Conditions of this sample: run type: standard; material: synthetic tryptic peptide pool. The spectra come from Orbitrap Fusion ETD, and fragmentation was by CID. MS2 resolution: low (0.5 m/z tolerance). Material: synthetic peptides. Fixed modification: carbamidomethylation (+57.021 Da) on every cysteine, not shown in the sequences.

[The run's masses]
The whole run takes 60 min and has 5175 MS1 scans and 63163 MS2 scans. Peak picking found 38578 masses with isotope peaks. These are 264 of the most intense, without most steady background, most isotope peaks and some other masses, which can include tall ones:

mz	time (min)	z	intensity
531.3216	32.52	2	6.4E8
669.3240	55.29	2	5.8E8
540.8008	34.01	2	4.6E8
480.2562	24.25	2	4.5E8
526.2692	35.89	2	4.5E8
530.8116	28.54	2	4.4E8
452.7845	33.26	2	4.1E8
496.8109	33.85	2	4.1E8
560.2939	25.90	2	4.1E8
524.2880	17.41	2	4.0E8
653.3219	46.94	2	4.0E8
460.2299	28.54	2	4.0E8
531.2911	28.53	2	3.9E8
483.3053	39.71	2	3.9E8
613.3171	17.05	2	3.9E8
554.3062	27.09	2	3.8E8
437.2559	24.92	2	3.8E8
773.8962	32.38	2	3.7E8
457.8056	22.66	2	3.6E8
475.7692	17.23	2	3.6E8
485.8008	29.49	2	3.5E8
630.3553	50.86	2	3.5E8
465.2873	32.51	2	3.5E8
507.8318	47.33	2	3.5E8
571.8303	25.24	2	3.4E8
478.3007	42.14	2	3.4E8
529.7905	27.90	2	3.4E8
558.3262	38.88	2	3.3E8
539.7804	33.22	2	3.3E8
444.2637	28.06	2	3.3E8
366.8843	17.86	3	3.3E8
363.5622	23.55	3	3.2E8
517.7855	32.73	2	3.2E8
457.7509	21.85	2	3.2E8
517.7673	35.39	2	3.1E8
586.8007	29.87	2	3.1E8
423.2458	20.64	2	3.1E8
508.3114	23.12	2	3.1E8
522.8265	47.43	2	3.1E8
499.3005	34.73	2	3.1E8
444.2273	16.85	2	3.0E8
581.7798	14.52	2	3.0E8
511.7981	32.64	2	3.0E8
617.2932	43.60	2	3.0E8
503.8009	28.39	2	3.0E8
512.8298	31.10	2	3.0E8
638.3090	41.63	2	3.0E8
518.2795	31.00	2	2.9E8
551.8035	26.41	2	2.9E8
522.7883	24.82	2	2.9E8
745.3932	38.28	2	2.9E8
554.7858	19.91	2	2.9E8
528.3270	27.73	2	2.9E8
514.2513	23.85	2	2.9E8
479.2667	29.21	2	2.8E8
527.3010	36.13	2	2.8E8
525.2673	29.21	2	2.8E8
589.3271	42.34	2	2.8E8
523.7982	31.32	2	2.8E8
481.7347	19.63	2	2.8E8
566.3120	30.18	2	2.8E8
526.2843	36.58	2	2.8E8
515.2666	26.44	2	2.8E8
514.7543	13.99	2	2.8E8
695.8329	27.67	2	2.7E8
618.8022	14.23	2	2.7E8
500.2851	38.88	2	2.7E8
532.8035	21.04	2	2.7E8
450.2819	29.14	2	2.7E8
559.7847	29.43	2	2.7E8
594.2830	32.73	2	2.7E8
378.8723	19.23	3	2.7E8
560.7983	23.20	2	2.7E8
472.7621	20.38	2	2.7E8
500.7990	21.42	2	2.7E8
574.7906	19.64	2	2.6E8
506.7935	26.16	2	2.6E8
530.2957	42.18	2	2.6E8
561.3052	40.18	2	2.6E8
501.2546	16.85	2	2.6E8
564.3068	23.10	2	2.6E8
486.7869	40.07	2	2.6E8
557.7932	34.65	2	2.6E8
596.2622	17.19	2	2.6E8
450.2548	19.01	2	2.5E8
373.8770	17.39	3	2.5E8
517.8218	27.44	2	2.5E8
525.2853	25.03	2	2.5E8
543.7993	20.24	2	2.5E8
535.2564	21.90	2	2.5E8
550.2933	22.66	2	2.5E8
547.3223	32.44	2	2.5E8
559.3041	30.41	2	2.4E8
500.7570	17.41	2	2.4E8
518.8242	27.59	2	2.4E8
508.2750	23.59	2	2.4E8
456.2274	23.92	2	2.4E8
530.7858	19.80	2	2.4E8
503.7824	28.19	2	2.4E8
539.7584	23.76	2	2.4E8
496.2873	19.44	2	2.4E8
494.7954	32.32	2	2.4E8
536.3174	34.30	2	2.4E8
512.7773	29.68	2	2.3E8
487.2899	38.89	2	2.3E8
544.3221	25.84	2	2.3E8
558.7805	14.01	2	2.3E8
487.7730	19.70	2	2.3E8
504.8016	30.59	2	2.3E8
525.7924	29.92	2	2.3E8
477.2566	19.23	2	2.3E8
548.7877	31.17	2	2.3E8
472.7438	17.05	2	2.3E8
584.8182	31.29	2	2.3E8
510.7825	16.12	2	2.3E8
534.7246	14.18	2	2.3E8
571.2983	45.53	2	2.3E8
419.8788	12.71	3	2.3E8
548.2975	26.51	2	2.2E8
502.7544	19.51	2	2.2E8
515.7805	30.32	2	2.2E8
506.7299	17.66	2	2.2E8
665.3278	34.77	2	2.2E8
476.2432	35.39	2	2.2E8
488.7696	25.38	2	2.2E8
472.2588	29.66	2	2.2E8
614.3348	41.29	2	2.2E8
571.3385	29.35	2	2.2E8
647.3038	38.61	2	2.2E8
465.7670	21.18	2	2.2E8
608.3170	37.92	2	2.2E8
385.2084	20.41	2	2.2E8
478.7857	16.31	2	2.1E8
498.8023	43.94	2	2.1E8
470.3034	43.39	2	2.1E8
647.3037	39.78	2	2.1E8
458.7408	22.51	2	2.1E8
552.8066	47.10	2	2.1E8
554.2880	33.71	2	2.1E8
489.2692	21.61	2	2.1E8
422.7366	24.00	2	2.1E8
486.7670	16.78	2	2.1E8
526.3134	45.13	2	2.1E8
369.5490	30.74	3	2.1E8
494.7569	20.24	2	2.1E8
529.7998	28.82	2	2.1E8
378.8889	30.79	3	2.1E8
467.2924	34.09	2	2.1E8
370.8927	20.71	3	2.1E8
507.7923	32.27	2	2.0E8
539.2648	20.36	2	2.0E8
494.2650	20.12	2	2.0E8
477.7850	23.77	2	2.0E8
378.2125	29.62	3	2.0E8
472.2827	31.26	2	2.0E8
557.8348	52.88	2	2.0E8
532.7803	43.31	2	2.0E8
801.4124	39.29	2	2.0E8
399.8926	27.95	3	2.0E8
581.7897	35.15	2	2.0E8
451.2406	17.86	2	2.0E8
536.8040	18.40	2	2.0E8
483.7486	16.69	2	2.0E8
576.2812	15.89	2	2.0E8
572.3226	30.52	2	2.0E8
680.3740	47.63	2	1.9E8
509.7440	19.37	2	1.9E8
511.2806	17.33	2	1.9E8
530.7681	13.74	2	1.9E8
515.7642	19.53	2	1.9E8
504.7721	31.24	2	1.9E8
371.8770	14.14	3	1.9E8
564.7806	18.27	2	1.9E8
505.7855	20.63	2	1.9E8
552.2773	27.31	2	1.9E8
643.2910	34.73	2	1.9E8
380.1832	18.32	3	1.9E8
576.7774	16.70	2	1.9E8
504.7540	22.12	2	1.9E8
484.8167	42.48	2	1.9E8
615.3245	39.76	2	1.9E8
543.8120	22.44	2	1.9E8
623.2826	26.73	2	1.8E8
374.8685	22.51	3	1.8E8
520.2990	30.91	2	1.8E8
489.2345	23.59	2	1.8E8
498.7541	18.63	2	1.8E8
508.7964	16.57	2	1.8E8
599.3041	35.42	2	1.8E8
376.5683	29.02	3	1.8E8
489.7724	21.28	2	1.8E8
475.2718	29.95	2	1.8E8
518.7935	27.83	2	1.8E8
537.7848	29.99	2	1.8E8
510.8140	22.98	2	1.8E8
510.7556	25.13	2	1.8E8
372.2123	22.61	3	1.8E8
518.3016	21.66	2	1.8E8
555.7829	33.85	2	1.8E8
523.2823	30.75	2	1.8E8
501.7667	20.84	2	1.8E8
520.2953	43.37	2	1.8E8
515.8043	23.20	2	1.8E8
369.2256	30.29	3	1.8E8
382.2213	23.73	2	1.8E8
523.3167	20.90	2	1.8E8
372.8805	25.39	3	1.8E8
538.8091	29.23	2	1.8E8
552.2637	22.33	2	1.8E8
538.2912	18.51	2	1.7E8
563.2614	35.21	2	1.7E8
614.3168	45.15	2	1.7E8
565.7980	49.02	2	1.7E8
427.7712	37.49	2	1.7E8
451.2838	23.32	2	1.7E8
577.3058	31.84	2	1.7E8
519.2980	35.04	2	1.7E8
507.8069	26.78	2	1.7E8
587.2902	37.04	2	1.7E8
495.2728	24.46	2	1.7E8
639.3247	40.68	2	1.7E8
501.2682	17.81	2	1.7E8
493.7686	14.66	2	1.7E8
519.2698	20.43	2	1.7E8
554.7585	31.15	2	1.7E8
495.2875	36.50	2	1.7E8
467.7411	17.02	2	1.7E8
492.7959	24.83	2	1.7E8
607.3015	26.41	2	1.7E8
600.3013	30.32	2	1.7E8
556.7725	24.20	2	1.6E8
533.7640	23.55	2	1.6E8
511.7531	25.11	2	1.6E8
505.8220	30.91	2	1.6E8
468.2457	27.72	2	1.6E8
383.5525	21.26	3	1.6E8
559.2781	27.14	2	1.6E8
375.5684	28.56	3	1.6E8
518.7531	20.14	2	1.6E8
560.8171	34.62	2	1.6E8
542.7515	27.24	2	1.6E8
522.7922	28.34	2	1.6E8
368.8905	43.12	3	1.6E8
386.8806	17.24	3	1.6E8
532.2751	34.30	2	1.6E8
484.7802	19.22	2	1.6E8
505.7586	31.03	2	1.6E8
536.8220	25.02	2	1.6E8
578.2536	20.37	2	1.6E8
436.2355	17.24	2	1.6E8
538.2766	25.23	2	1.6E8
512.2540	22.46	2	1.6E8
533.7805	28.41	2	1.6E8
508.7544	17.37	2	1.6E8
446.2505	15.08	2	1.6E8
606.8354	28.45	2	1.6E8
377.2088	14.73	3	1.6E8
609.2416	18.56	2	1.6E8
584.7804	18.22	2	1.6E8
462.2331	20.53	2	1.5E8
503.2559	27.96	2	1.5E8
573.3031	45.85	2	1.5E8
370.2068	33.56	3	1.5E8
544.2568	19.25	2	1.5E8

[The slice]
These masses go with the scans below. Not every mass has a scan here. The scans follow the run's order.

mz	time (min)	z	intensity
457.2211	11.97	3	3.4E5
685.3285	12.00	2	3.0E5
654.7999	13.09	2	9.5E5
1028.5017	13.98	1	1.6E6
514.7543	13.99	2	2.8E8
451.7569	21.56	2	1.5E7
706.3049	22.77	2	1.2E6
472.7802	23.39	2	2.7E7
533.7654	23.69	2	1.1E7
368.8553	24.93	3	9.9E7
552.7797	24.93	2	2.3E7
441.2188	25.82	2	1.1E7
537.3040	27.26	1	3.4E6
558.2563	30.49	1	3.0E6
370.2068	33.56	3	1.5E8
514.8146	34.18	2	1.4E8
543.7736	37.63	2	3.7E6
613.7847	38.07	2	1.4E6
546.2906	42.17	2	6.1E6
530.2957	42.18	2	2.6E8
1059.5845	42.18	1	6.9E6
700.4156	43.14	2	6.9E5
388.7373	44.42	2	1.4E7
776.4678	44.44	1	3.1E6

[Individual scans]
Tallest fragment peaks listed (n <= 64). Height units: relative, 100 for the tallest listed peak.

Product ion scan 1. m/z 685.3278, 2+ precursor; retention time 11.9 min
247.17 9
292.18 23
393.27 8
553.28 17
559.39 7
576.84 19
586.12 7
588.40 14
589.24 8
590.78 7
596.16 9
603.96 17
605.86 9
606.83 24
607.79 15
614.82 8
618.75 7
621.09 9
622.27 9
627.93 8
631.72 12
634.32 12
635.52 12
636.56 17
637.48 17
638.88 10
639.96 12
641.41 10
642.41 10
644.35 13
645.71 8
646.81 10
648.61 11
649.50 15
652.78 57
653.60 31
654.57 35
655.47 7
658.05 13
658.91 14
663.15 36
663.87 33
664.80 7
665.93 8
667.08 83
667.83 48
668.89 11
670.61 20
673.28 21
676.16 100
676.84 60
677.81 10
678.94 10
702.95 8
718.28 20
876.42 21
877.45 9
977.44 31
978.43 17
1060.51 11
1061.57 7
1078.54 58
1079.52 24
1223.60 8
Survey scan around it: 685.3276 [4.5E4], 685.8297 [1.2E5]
Peak assignments: 292.18 b2; 393.27 b3; 603.96 y11++; 634.32 b6-H2O; 676.16 precursor-H2O++; 718.28 y6; 876.42 y8; 877.45 y8 isotope; 977.44 y9; 978.43 y9 isotope; 1060.51 y10-H2O; 1078.54 y10; 1079.52 y10 isotope; 1223.60 b11
Proposed sequence: YKTTGTPEESEK
Confidence: 99%
Other contenders: none

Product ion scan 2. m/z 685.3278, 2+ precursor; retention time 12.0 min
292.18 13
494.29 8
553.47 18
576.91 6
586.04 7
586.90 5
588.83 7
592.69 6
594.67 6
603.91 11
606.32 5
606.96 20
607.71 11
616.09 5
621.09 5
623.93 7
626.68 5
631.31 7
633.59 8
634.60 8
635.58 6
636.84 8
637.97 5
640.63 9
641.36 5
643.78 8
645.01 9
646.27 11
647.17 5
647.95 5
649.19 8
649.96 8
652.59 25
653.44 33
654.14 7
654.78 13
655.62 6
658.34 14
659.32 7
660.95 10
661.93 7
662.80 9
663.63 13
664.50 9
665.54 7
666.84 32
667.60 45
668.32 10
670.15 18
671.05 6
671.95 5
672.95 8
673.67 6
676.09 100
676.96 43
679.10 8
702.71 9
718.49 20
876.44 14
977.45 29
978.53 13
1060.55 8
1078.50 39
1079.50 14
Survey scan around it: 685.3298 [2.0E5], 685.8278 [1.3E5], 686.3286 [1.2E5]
Same precursor as scan 1 and at about the same time. The peaks in common include scan 1's b2, y6, y8, y9 and y10.
Peak assignments: 292.18 b2; 494.29 b4; 676.09 precursor-H2O++; 718.49 y6; 876.44 y8; 977.45 y9; 978.53 y9 isotope; 1060.55 y10-H2O; 1078.50 y10; 1079.50 y10 isotope
Proposed sequence: YKTTGTPEESEK
Confidence: 99%
Other contenders: none

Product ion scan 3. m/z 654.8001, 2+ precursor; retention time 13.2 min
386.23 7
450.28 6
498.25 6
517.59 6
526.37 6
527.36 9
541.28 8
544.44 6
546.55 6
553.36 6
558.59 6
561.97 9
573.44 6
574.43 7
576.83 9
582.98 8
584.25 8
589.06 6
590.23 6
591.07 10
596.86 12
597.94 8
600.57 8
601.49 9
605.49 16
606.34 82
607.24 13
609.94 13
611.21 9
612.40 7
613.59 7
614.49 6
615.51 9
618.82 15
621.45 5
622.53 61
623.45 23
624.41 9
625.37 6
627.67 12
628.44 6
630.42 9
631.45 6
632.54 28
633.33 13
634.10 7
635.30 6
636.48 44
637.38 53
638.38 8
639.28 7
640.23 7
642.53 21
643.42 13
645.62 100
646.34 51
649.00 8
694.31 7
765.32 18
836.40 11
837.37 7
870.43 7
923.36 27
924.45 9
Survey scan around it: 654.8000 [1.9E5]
Peak assignments: 386.23 b4; 450.28 y4; 544.44 b6; 561.97 y11++; 605.49 y12++; 615.51 b7; 645.62 precursor-H2O++; 694.31 y6; 765.32 y7; 836.40 y8; 837.37 y8 isotope; 923.36 y9; 924.45 y9 isotope
Proposed sequence: VSAQSAADESSEK
Confidence: 99%
Other contenders: none

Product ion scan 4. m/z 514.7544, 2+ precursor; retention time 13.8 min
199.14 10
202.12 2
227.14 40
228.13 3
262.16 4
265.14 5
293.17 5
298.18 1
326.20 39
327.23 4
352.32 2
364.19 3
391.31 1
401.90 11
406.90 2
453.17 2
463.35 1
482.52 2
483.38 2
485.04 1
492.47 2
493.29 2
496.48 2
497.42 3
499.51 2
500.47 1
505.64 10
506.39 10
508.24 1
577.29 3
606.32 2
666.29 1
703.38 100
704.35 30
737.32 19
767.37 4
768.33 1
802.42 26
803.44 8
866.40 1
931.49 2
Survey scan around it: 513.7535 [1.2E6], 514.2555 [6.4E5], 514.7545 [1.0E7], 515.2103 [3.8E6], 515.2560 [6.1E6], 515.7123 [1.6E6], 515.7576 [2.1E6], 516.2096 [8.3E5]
Peak assignments: 199.14 a2; 227.14 b2; 262.16 y2; 298.18 a3; 326.20 b3; 352.32 y6++; 401.90 y7++; 505.64 precursor-H2O++; 606.32 y5; 703.38 y6; 704.35 y6 isotope; 767.37 b7; 768.33 b7 isotope; 802.42 y7; 803.44 y7 isotope; 931.49 y8
Proposed sequence: PEVPSQESR
Confidence: 99%
Other contenders: none

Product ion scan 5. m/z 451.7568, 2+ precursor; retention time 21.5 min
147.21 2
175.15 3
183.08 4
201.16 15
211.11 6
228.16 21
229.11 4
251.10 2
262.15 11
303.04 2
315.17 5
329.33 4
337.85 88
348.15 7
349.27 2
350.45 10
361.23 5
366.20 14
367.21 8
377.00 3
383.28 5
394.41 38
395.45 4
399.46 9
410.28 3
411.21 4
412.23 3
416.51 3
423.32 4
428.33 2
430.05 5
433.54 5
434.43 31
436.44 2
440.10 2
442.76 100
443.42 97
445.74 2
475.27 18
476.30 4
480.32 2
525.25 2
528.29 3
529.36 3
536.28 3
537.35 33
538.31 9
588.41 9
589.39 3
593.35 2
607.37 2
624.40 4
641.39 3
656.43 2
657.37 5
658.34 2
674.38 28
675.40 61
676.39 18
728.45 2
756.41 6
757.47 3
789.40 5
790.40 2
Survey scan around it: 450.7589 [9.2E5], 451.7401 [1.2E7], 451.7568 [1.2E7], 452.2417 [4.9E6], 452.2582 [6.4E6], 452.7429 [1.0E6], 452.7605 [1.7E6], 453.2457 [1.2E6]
Peak assignments: 175.15 y1; 211.11 b2-NH3; 228.16 b2; 262.15 y2; 315.17 b3; 361.23 y3; 410.28 b4-H2O; 411.21 b4-NH3; 428.33 b4; 442.76 precursor-H2O++; 475.27 y4; 476.30 y4 isotope; 525.25 b5-NH3; 588.41 y5; 589.39 y5 isotope; 624.40 b6-NH3; 641.39 b6; 657.37 y6-H2O; 675.40 y6; 676.39 y6 isotope; 728.45 b7; 789.40 y7; 790.40 y7 isotope
Proposed sequence: LNSLNVSR
Confidence: 99%
Other contenders: none

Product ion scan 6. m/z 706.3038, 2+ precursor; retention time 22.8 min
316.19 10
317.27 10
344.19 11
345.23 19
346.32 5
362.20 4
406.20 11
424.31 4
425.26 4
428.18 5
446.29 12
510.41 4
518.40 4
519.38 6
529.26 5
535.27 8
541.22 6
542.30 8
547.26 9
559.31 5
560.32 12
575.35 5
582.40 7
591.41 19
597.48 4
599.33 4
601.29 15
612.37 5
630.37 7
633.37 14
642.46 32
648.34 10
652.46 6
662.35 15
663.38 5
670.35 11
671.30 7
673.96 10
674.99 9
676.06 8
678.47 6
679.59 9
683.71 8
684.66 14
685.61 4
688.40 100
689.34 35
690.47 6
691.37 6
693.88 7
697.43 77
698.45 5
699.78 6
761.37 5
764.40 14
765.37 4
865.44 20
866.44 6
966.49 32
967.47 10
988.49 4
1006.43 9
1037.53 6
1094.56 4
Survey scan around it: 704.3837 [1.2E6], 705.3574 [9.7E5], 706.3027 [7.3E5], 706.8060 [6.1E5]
Peak assignments: 406.20 y4; 428.18 b5-H2O; 446.29 b5; 529.26 b6-H2O; 547.26 b6; 591.41 y12++; 630.37 b7-H2O; 633.37 y6; 648.34 b7; 697.43 precursor-H2O++; 761.37 b8-H2O; 764.40 y7; 765.37 y7 isotope; 865.44 y8; 866.44 y8 isotope; 966.49 y9; 967.47 y9 isotope; 988.49 b10-H2O; 1006.43 b10; 1037.53 y10; 1094.56 y11
Proposed sequence: DDSGATTMNIGSDK
Confidence: 99%
Other contenders: none

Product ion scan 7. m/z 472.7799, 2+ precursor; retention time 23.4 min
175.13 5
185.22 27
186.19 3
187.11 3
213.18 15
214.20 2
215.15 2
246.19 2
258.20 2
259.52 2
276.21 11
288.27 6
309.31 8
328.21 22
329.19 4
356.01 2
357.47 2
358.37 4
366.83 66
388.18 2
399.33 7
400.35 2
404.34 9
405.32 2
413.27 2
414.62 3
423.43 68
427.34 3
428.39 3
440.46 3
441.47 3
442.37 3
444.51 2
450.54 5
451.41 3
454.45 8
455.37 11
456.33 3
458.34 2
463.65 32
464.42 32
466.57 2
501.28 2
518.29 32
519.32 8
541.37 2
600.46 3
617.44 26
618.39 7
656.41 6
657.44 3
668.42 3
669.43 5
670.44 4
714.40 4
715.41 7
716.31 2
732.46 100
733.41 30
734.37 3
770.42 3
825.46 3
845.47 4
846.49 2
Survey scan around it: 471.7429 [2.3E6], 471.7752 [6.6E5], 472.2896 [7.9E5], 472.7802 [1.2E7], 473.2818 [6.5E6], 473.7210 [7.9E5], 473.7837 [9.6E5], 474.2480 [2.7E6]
Peak assignments: 175.13 y1; 185.22 a2; 213.18 b2; 258.20 y2-H2O; 276.21 y2; 309.31 y5++; 328.21 b3; 366.83 y6++; 399.33 a4; 404.34 y3; 405.32 y3 isotope; 423.43 y7++; 427.34 b4; 463.65 precursor-H2O++; 501.28 y4-NH3; 518.29 y4; 519.32 y4 isotope; 541.37 b5; 600.46 y5-NH3; 617.44 y5; 618.39 y5 isotope; 669.43 b6; 714.40 y6-H2O; 715.41 y6-NH3; 716.31 y6-NH3 isotope; 732.46 y6; 733.41 y6 isotope; 770.42 b7; 845.47 y7; 846.49 y7 isotope
Proposed sequence: VLDVNKTR
Confidence: 99%
Other contenders: none

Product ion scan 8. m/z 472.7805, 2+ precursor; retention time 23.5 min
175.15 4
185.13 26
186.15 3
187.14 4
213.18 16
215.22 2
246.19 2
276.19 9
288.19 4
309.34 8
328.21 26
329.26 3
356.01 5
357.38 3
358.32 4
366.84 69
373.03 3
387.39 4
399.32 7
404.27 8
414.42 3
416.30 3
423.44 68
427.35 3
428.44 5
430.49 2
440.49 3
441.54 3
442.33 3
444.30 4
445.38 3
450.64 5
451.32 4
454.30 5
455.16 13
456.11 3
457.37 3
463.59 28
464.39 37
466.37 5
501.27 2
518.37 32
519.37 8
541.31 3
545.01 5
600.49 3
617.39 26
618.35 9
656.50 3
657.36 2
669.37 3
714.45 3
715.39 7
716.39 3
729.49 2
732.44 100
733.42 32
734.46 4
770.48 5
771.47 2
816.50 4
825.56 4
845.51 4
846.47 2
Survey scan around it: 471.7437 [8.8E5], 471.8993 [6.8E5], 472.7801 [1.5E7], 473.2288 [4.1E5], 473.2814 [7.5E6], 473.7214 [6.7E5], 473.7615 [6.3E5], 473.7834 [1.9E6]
The same precursor as scan 7 and at about the same time. Recurring here: that scan's y2, y3, y4, y5, y6, y6++, y7 and y7++.
Peak assignments: 175.15 y1; 185.13 a2; 213.18 b2; 276.19 y2; 328.21 b3; 366.84 y6++; 399.32 a4; 404.27 y3; 423.44 y7++; 427.35 b4; 463.59 precursor-H2O++; 501.27 y4-NH3; 518.37 y4; 519.37 y4 isotope; 541.31 b5; 617.39 y5; 618.35 y5 isotope; 669.37 b6; 714.45 y6-H2O; 715.39 y6-NH3; 716.39 y6-NH3 isotope; 732.44 y6; 733.42 y6 isotope; 770.48 b7; 771.47 b7 isotope; 845.51 y7; 846.47 y7 isotope
Proposed sequence: VLDVNKTR
Confidence: 99%
Other contenders: none

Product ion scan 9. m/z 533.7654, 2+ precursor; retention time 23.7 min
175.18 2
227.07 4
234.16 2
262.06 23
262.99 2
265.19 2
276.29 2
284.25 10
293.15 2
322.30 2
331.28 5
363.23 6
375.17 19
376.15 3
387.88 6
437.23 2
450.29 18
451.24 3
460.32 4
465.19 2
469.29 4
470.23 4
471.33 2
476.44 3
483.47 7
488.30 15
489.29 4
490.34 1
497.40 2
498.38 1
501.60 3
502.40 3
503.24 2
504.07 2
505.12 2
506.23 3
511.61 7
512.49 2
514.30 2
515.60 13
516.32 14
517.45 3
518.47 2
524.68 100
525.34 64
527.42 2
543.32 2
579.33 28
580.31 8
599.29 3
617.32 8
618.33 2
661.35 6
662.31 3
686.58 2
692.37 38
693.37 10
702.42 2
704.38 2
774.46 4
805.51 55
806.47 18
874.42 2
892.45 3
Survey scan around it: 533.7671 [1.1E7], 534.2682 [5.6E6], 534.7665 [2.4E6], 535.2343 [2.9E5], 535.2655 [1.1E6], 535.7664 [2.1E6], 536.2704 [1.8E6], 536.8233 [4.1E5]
Peak assignments: 175.18 y1; 234.16 a2; 262.06 b2; 276.29 y2; 363.23 y3; 375.17 b3; 376.15 b3 isotope; 450.29 y4; 451.24 y4 isotope; 460.32 a4; 488.30 b4; 489.29 b4 isotope; 524.68 precursor-H2O++; 579.33 y5; 580.31 y5 isotope; 599.29 b5-H2O; 617.32 b5; 618.33 b5 isotope; 692.37 y6; 693.37 y6 isotope; 704.38 b6; 805.51 y7; 806.47 y7 isotope; 874.42 b8-H2O; 892.45 b8
Proposed sequence: TCLLESSTR
Confidence: 99%
Other contenders: none

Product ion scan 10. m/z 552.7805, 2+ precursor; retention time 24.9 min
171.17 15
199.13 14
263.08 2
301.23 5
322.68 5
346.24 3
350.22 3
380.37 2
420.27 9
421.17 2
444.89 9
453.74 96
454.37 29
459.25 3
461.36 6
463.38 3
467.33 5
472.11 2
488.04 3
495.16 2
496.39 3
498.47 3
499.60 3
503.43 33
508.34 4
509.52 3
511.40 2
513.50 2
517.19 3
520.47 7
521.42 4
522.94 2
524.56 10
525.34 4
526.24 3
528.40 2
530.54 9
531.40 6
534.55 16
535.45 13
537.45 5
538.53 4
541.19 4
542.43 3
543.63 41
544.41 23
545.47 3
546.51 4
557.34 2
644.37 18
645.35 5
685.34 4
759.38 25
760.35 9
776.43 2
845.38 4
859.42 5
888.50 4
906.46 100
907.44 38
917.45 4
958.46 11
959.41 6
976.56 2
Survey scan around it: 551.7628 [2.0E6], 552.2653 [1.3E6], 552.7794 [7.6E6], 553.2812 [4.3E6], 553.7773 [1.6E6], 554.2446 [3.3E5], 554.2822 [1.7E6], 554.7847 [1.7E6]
Peak assignments: 171.17 a2; 199.13 b2; 322.68 y5++; 346.24 b3; 420.27 y3; 421.17 y3 isotope; 444.89 y7-H2O++; 453.74 y7++; 461.36 b4; 503.43 y8++; 543.63 precursor-H2O++; 557.34 y4; 644.37 y5; 645.35 y5 isotope; 685.34 b6; 759.38 y6; 760.35 y6 isotope; 845.38 b7; 888.50 y7-H2O; 906.46 y7; 907.44 y7 isotope; 958.46 b8; 959.41 b8 isotope
Proposed sequence: VVFDSHCLK
Confidence: 99%
Other contenders: none

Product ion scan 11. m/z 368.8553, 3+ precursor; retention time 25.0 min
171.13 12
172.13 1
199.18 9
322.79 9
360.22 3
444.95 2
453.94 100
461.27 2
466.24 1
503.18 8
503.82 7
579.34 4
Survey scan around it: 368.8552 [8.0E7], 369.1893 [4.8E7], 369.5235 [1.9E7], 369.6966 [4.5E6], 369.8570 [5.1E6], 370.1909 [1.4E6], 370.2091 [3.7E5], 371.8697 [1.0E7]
Same neutral mass as scan 10, in a different charge state and at about the same time. The peaks in common include that scan's b2, b4, y5++, y7++ and y8++.
Peak assignments: 171.13 a2; 199.18 b2; 322.79 y5++; 444.95 y7-H2O++; 453.94 y7++; 461.27 b4; 503.18 y8++
Proposed sequence: VVFDSHCLK
Confidence: 90%
Other contenders: none

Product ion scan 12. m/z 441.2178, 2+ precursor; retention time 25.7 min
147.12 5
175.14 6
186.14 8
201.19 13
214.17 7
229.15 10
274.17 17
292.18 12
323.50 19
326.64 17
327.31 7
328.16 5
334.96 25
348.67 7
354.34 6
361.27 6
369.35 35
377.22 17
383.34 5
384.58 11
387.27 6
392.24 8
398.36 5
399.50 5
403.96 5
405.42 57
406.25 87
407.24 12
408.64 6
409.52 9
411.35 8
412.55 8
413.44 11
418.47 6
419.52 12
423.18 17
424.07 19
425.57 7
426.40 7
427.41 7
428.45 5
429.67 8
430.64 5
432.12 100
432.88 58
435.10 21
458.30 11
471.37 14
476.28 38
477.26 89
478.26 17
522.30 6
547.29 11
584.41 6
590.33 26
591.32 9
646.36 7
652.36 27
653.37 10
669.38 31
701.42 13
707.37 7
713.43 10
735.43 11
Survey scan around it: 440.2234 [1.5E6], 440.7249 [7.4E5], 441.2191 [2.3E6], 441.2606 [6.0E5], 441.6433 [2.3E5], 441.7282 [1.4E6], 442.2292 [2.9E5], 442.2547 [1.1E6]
Peak assignments: 175.14 y1; 274.17 b3-H2O; 292.18 b3; 369.35 y6++; 377.22 a4; 387.27 b4-H2O; 406.25 y3; 407.24 y3 isotope; 432.12 precursor-H2O++; 458.30 b5-H2O; 476.28 b5; 477.26 y4; 478.26 y4 isotope; 547.29 b6; 590.33 y5; 591.32 y5 isotope; 707.37 b7
Proposed sequence: GSFLAACR
Confidence: 99%
Other contenders: none

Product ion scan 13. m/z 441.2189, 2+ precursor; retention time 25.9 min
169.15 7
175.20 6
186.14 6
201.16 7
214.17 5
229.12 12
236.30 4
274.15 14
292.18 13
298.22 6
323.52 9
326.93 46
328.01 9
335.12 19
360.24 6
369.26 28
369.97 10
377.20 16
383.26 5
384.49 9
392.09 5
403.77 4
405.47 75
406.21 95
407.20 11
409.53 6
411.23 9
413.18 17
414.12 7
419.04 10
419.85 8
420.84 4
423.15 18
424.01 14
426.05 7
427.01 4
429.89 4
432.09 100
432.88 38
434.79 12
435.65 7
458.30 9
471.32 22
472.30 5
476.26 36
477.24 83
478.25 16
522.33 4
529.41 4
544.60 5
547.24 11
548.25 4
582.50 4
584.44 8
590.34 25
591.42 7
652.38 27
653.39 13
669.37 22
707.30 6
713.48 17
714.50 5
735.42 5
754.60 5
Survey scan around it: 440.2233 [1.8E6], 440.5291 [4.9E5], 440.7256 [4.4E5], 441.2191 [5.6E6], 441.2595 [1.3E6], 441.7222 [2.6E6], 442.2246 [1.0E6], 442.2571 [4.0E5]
Same precursor as scan 12 and at about the same time. Recurring here: scan 12's b5, b6, b7, y1, y3, y4, y5 and y6++.
Peak assignments: 175.20 y1; 274.15 b3-H2O; 292.18 b3; 335.12 y2; 369.26 y6++; 377.20 a4; 406.21 y3; 407.20 y3 isotope; 432.09 precursor-H2O++; 458.30 b5-H2O; 476.26 b5; 477.24 y4; 478.25 y4 isotope; 547.24 b6; 548.25 b6 isotope; 590.34 y5; 591.42 y5 isotope; 707.30 b7
Proposed sequence: GSFLAACR
Confidence: 99%
Other contenders: none

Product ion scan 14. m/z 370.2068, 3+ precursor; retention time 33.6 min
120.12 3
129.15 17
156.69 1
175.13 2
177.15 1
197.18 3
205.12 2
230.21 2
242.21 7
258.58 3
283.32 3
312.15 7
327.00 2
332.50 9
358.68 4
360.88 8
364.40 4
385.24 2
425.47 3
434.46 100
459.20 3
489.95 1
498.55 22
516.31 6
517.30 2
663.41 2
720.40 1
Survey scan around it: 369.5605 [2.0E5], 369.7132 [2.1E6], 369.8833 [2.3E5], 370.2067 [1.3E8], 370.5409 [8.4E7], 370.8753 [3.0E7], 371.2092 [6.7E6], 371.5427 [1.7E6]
Peak assignments: 120.12 immonium F; 175.13 y1; 242.21 b2; 258.58 y4++; 312.15 y2; 332.50 y5++ or y8+++; 360.88 y6++; 364.40 precursor-H2O+++; 434.46 y7++; 459.20 y3; 498.55 y8++; 516.31 y4; 517.30 y4 isotope; 663.41 y5; 720.40 y6
Proposed sequence: LKFGFGFHR
Confidence: 99%
Other contenders: none

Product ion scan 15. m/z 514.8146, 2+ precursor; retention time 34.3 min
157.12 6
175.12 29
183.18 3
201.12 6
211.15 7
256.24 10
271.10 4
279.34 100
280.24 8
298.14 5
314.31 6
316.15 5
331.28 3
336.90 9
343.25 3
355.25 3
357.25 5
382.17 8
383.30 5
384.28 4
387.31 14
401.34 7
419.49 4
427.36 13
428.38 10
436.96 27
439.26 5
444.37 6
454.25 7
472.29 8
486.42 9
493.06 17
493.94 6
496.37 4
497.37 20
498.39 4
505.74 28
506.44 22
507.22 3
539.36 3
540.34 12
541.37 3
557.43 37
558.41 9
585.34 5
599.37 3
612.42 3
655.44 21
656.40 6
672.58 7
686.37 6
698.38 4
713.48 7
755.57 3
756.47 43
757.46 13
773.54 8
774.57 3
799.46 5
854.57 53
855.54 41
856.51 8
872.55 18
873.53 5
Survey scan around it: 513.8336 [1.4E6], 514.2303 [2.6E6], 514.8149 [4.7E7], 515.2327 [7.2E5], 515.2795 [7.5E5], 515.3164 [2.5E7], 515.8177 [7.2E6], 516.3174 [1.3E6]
Peak assignments: 175.12 y1; 256.24 b3; 279.34 y4++; 314.31 y2-NH3; 331.28 y2; 336.90 y5++; 357.25 b4; 387.31 y6++; 427.36 y3-NH3; 436.96 y7++; 444.37 y3; 454.25 b5-H2O; 472.29 b5; 486.42 y8++; 505.74 precursor-H2O++; 540.34 y4-NH3; 541.37 y4-NH3 isotope; 557.43 y4; 558.41 y4 isotope; 585.34 b6; 655.44 y5-NH3; 656.40 y5-NH3 isotope; 672.58 y5; 698.38 b7; 755.57 y6-H2O; 756.47 y6-NH3; 757.46 y6-NH3 isotope; 773.54 y6; 774.57 y6 isotope; 854.57 b8; 872.55 y7; 873.53 y7 isotope
Proposed sequence: GVVTDLLRR
Confidence: 99%
Other contenders: none

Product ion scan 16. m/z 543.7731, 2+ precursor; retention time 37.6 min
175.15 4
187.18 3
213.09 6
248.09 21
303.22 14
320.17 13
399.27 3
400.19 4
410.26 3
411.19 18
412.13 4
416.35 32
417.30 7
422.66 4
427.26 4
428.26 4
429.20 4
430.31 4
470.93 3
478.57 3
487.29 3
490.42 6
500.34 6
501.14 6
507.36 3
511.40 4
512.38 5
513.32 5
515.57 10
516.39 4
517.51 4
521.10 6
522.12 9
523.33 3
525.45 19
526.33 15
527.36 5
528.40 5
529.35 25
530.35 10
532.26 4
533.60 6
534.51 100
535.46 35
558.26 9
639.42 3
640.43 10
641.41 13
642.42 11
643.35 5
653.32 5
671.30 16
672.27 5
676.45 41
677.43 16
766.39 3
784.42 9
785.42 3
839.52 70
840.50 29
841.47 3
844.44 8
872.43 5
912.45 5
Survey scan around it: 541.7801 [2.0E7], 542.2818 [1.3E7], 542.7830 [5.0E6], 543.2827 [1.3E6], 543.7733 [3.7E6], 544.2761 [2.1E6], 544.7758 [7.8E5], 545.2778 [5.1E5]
Peak assignments: 175.15 y1; 248.09 b2; 303.22 y2; 399.27 y3-NH3; 411.19 b3; 412.13 b3 isotope; 416.35 y3; 417.30 y3 isotope; 500.34 y7++; 511.40 y4-H2O; 512.38 y4-NH3; 529.35 y4; 530.35 y4 isotope; 534.51 precursor-H2O++; 558.26 b4; 653.32 b5-H2O; 671.30 b5; 672.27 b5 isotope; 676.45 y5; 677.43 y5 isotope; 766.39 b6-H2O; 784.42 b6; 785.42 b6 isotope; 839.52 y6; 840.50 y6 isotope; 912.45 b7
Proposed sequence: SCYFILQR
Confidence: 99%
Other contenders: none

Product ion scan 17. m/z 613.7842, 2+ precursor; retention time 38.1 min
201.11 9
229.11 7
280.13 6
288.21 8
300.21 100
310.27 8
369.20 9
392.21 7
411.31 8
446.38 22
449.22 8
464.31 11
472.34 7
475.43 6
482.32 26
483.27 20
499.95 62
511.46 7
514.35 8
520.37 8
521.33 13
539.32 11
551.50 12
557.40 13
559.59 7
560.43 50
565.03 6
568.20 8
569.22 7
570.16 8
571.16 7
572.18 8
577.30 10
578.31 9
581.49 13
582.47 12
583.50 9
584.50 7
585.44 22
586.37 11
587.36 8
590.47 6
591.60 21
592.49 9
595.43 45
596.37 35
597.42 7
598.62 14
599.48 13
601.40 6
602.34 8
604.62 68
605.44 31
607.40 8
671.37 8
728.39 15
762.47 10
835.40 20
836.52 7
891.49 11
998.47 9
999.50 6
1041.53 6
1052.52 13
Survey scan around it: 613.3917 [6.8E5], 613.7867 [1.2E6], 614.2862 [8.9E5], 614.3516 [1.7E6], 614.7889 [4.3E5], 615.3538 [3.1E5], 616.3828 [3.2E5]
Peak assignments: no ion series assigned
Proposed sequence: none found

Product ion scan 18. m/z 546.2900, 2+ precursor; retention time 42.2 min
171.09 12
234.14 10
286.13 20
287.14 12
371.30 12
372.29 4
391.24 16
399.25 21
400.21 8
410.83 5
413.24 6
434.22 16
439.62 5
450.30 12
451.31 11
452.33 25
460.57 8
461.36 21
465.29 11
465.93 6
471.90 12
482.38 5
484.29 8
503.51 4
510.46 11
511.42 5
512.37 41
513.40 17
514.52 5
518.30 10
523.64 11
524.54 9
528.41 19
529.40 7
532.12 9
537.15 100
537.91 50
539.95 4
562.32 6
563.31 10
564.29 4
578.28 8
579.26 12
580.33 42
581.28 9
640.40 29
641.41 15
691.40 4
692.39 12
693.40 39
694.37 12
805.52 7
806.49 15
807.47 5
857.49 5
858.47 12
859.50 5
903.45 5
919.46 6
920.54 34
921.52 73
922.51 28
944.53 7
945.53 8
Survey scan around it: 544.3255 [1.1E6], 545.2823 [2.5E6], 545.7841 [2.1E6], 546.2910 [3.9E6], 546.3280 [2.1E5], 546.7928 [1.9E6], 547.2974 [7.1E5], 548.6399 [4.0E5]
Peak assignments: 171.09 b2; 234.14 y2; 286.13 b3; 371.30 a4; 399.25 b4; 400.21 b4 isotope; 434.22 y3-H2O; 452.33 y3; 461.36 y7++; 484.29 a5; 512.37 b5; 513.40 b5 isotope; 537.15 precursor-H2O++; 562.32 y4-H2O; 563.31 y4-NH3; 564.29 y4-NH3 isotope; 580.33 y4; 581.28 y4 isotope; 640.40 b6; 641.41 b6 isotope; 693.40 y5; 694.37 y5 isotope; 806.49 y6; 807.47 y6 isotope; 858.47 b7; 859.50 b7 isotope; 903.45 y7-H2O; 921.52 y7; 922.51 y7 isotope; 945.53 b8
Proposed sequence: AVDLLQW[+31.9898]SK
Confidence: 90%
Other contenders: none

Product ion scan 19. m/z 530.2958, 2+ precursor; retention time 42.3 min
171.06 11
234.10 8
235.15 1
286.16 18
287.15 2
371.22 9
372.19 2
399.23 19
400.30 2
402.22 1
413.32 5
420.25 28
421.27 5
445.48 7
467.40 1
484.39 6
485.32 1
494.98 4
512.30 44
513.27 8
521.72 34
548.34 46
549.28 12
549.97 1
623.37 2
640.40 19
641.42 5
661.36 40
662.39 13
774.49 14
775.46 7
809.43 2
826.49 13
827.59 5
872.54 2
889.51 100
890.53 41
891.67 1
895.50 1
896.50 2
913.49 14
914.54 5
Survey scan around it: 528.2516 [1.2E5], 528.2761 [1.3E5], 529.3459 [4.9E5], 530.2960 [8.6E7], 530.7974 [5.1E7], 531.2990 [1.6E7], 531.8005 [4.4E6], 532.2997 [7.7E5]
Compared with scan 18, this peptide measures about 31.99 Da lighter. The peaks in common include scan 18's b2, b3, b4, b5, b6 and y2. Shifted by that mass: scan 18's b7 to 826.49, b8 to 913.49, y3 to 420.25, y4 to 548.34, y5 to 661.36.
Peak assignments: 171.06 b2; 234.10 y2; 286.16 b3; 371.22 a4; 399.23 b4; 400.30 b4 isotope; 420.25 y3; 421.27 y3 isotope; 445.48 y7++; 484.39 a5; 494.98 y8++; 512.30 b5; 513.27 b5 isotope; 521.72 precursor-H2O++; 548.34 y4; 549.28 y4 isotope; 623.37 b6-NH3; 640.40 b6; 641.42 b6 isotope; 661.36 y5; 662.39 y5 isotope; 774.49 y6; 775.46 y6 isotope; 826.49 b7; 827.59 b7 isotope; 889.51 y7; 890.53 y7 isotope; 895.50 b8-H2O; 896.50 b8-NH3; 913.49 b8; 914.54 b8 isotope
Proposed sequence: AVDLLQWSK
Confidence: 99%
Other contenders: none

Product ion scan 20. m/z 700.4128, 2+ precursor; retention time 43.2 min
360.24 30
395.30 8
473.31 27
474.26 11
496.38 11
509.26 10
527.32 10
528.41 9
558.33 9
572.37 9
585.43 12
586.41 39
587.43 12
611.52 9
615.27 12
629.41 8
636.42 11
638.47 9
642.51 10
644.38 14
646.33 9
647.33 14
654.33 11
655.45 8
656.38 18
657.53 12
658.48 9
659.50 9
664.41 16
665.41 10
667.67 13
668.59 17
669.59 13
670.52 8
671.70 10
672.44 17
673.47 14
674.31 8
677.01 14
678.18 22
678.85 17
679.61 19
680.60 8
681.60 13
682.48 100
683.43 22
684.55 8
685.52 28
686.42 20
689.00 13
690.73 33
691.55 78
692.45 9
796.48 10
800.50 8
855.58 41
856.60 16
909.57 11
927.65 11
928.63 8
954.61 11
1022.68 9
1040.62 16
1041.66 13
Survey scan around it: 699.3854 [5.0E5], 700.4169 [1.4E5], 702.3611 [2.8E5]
Peak assignments: 360.24 y3; 473.31 y4; 474.26 y4 isotope; 527.32 b6-H2O; 586.41 y5; 587.43 y5 isotope; 685.52 y6; 691.55 precursor-H2O++; 796.48 b9-H2O; 855.58 y8; 856.60 y8 isotope; 909.57 b10-H2O; 927.65 b10; 954.61 y9; 1022.68 b11-H2O; 1040.62 b11; 1041.66 y10
Proposed sequence: VASTSVGLVILGQR
Confidence: 90%
Other contenders: none

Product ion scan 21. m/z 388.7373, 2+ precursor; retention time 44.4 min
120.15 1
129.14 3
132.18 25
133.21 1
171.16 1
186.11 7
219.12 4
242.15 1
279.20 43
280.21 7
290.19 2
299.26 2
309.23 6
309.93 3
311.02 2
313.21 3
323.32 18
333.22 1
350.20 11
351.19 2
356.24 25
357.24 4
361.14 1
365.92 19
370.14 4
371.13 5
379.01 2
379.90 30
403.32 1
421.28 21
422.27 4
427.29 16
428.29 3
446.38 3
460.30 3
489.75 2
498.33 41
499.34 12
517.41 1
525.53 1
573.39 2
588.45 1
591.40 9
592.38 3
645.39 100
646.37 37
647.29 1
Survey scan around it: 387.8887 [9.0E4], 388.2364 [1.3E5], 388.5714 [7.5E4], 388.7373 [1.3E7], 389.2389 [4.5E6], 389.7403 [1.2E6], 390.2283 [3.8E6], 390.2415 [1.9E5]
Peak assignments: 132.18 y1; 186.11 b2; 279.20 y2; 323.32 b7++; 350.20 y3; 351.19 y3 isotope; 356.24 b4; 357.24 b4 isotope; 379.90 precursor-H2O++; 421.28 y4; 422.27 y4 isotope; 427.29 b5; 428.29 b5 isotope; 498.33 b6; 499.34 b6 isotope; 591.40 y6; 592.38 y6 isotope; 645.39 b7; 646.37 b7 isotope
Proposed sequence: GKGLAAFL
Confidence: 99%
Other contenders: none

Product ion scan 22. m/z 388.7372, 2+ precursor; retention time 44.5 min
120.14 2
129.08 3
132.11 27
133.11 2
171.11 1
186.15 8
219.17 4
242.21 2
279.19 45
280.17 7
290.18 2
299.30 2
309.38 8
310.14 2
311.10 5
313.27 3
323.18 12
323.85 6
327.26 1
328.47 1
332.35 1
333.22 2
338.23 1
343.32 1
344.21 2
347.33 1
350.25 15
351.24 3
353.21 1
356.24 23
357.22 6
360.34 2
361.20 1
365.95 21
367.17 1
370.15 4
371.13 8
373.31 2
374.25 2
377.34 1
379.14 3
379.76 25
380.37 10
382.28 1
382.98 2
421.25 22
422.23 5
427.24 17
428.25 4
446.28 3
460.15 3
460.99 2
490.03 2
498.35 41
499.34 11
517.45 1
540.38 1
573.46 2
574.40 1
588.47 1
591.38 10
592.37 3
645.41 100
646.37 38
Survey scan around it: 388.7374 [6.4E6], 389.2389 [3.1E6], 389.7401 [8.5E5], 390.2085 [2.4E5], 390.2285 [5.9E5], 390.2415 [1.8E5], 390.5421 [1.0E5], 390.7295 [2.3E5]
The same precursor as scan 21 and at about the same time. Shared peaks include scan 21's b6, b7, b7++, y1, y2, y3, y4 and y6.
Peak assignments: 132.11 y1; 186.15 b2; 279.19 y2; 323.18 b7++; 350.25 y3; 351.24 y3 isotope; 356.24 b4; 357.22 b4 isotope; 379.76 precursor-H2O++; 421.25 y4; 422.23 y4 isotope; 427.24 b5; 428.25 b5 isotope; 498.35 b6; 499.34 b6 isotope; 591.38 y6; 592.37 y6 isotope; 645.41 b7; 646.37 b7 isotope
Proposed sequence: GKGLAAFL
Confidence: 99%
Other contenders: none

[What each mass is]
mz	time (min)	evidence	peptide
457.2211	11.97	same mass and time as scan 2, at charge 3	YKTTGTPEESEK
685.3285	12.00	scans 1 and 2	YKTTGTPEESEK
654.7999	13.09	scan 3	VSAQSAADESSEK
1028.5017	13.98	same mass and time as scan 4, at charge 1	PEVPSQESR
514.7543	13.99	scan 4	PEVPSQESR
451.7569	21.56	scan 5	LNSLNVSR
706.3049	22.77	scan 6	DDSGATTMNIGSDK
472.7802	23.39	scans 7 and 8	VLDVNKTR
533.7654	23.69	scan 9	TCLLESSTR
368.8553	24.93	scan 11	VVFDSHCLK
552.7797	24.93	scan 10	VVFDSHCLK
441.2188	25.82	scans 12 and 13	GSFLAACR
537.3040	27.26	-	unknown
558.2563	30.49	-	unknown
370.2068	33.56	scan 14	LKFGFGFHR
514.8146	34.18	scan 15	GVVTDLLRR
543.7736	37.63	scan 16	SCYFILQR
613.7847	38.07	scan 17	unknown
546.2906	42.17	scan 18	AVDLLQW[+31.9898]SK
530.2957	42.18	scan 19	AVDLLQWSK
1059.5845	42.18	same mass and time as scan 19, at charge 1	AVDLLQWSK
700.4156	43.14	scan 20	VASTSVGLVILGQR
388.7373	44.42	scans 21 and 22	GKGLAAFL
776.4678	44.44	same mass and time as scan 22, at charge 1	GKGLAAFL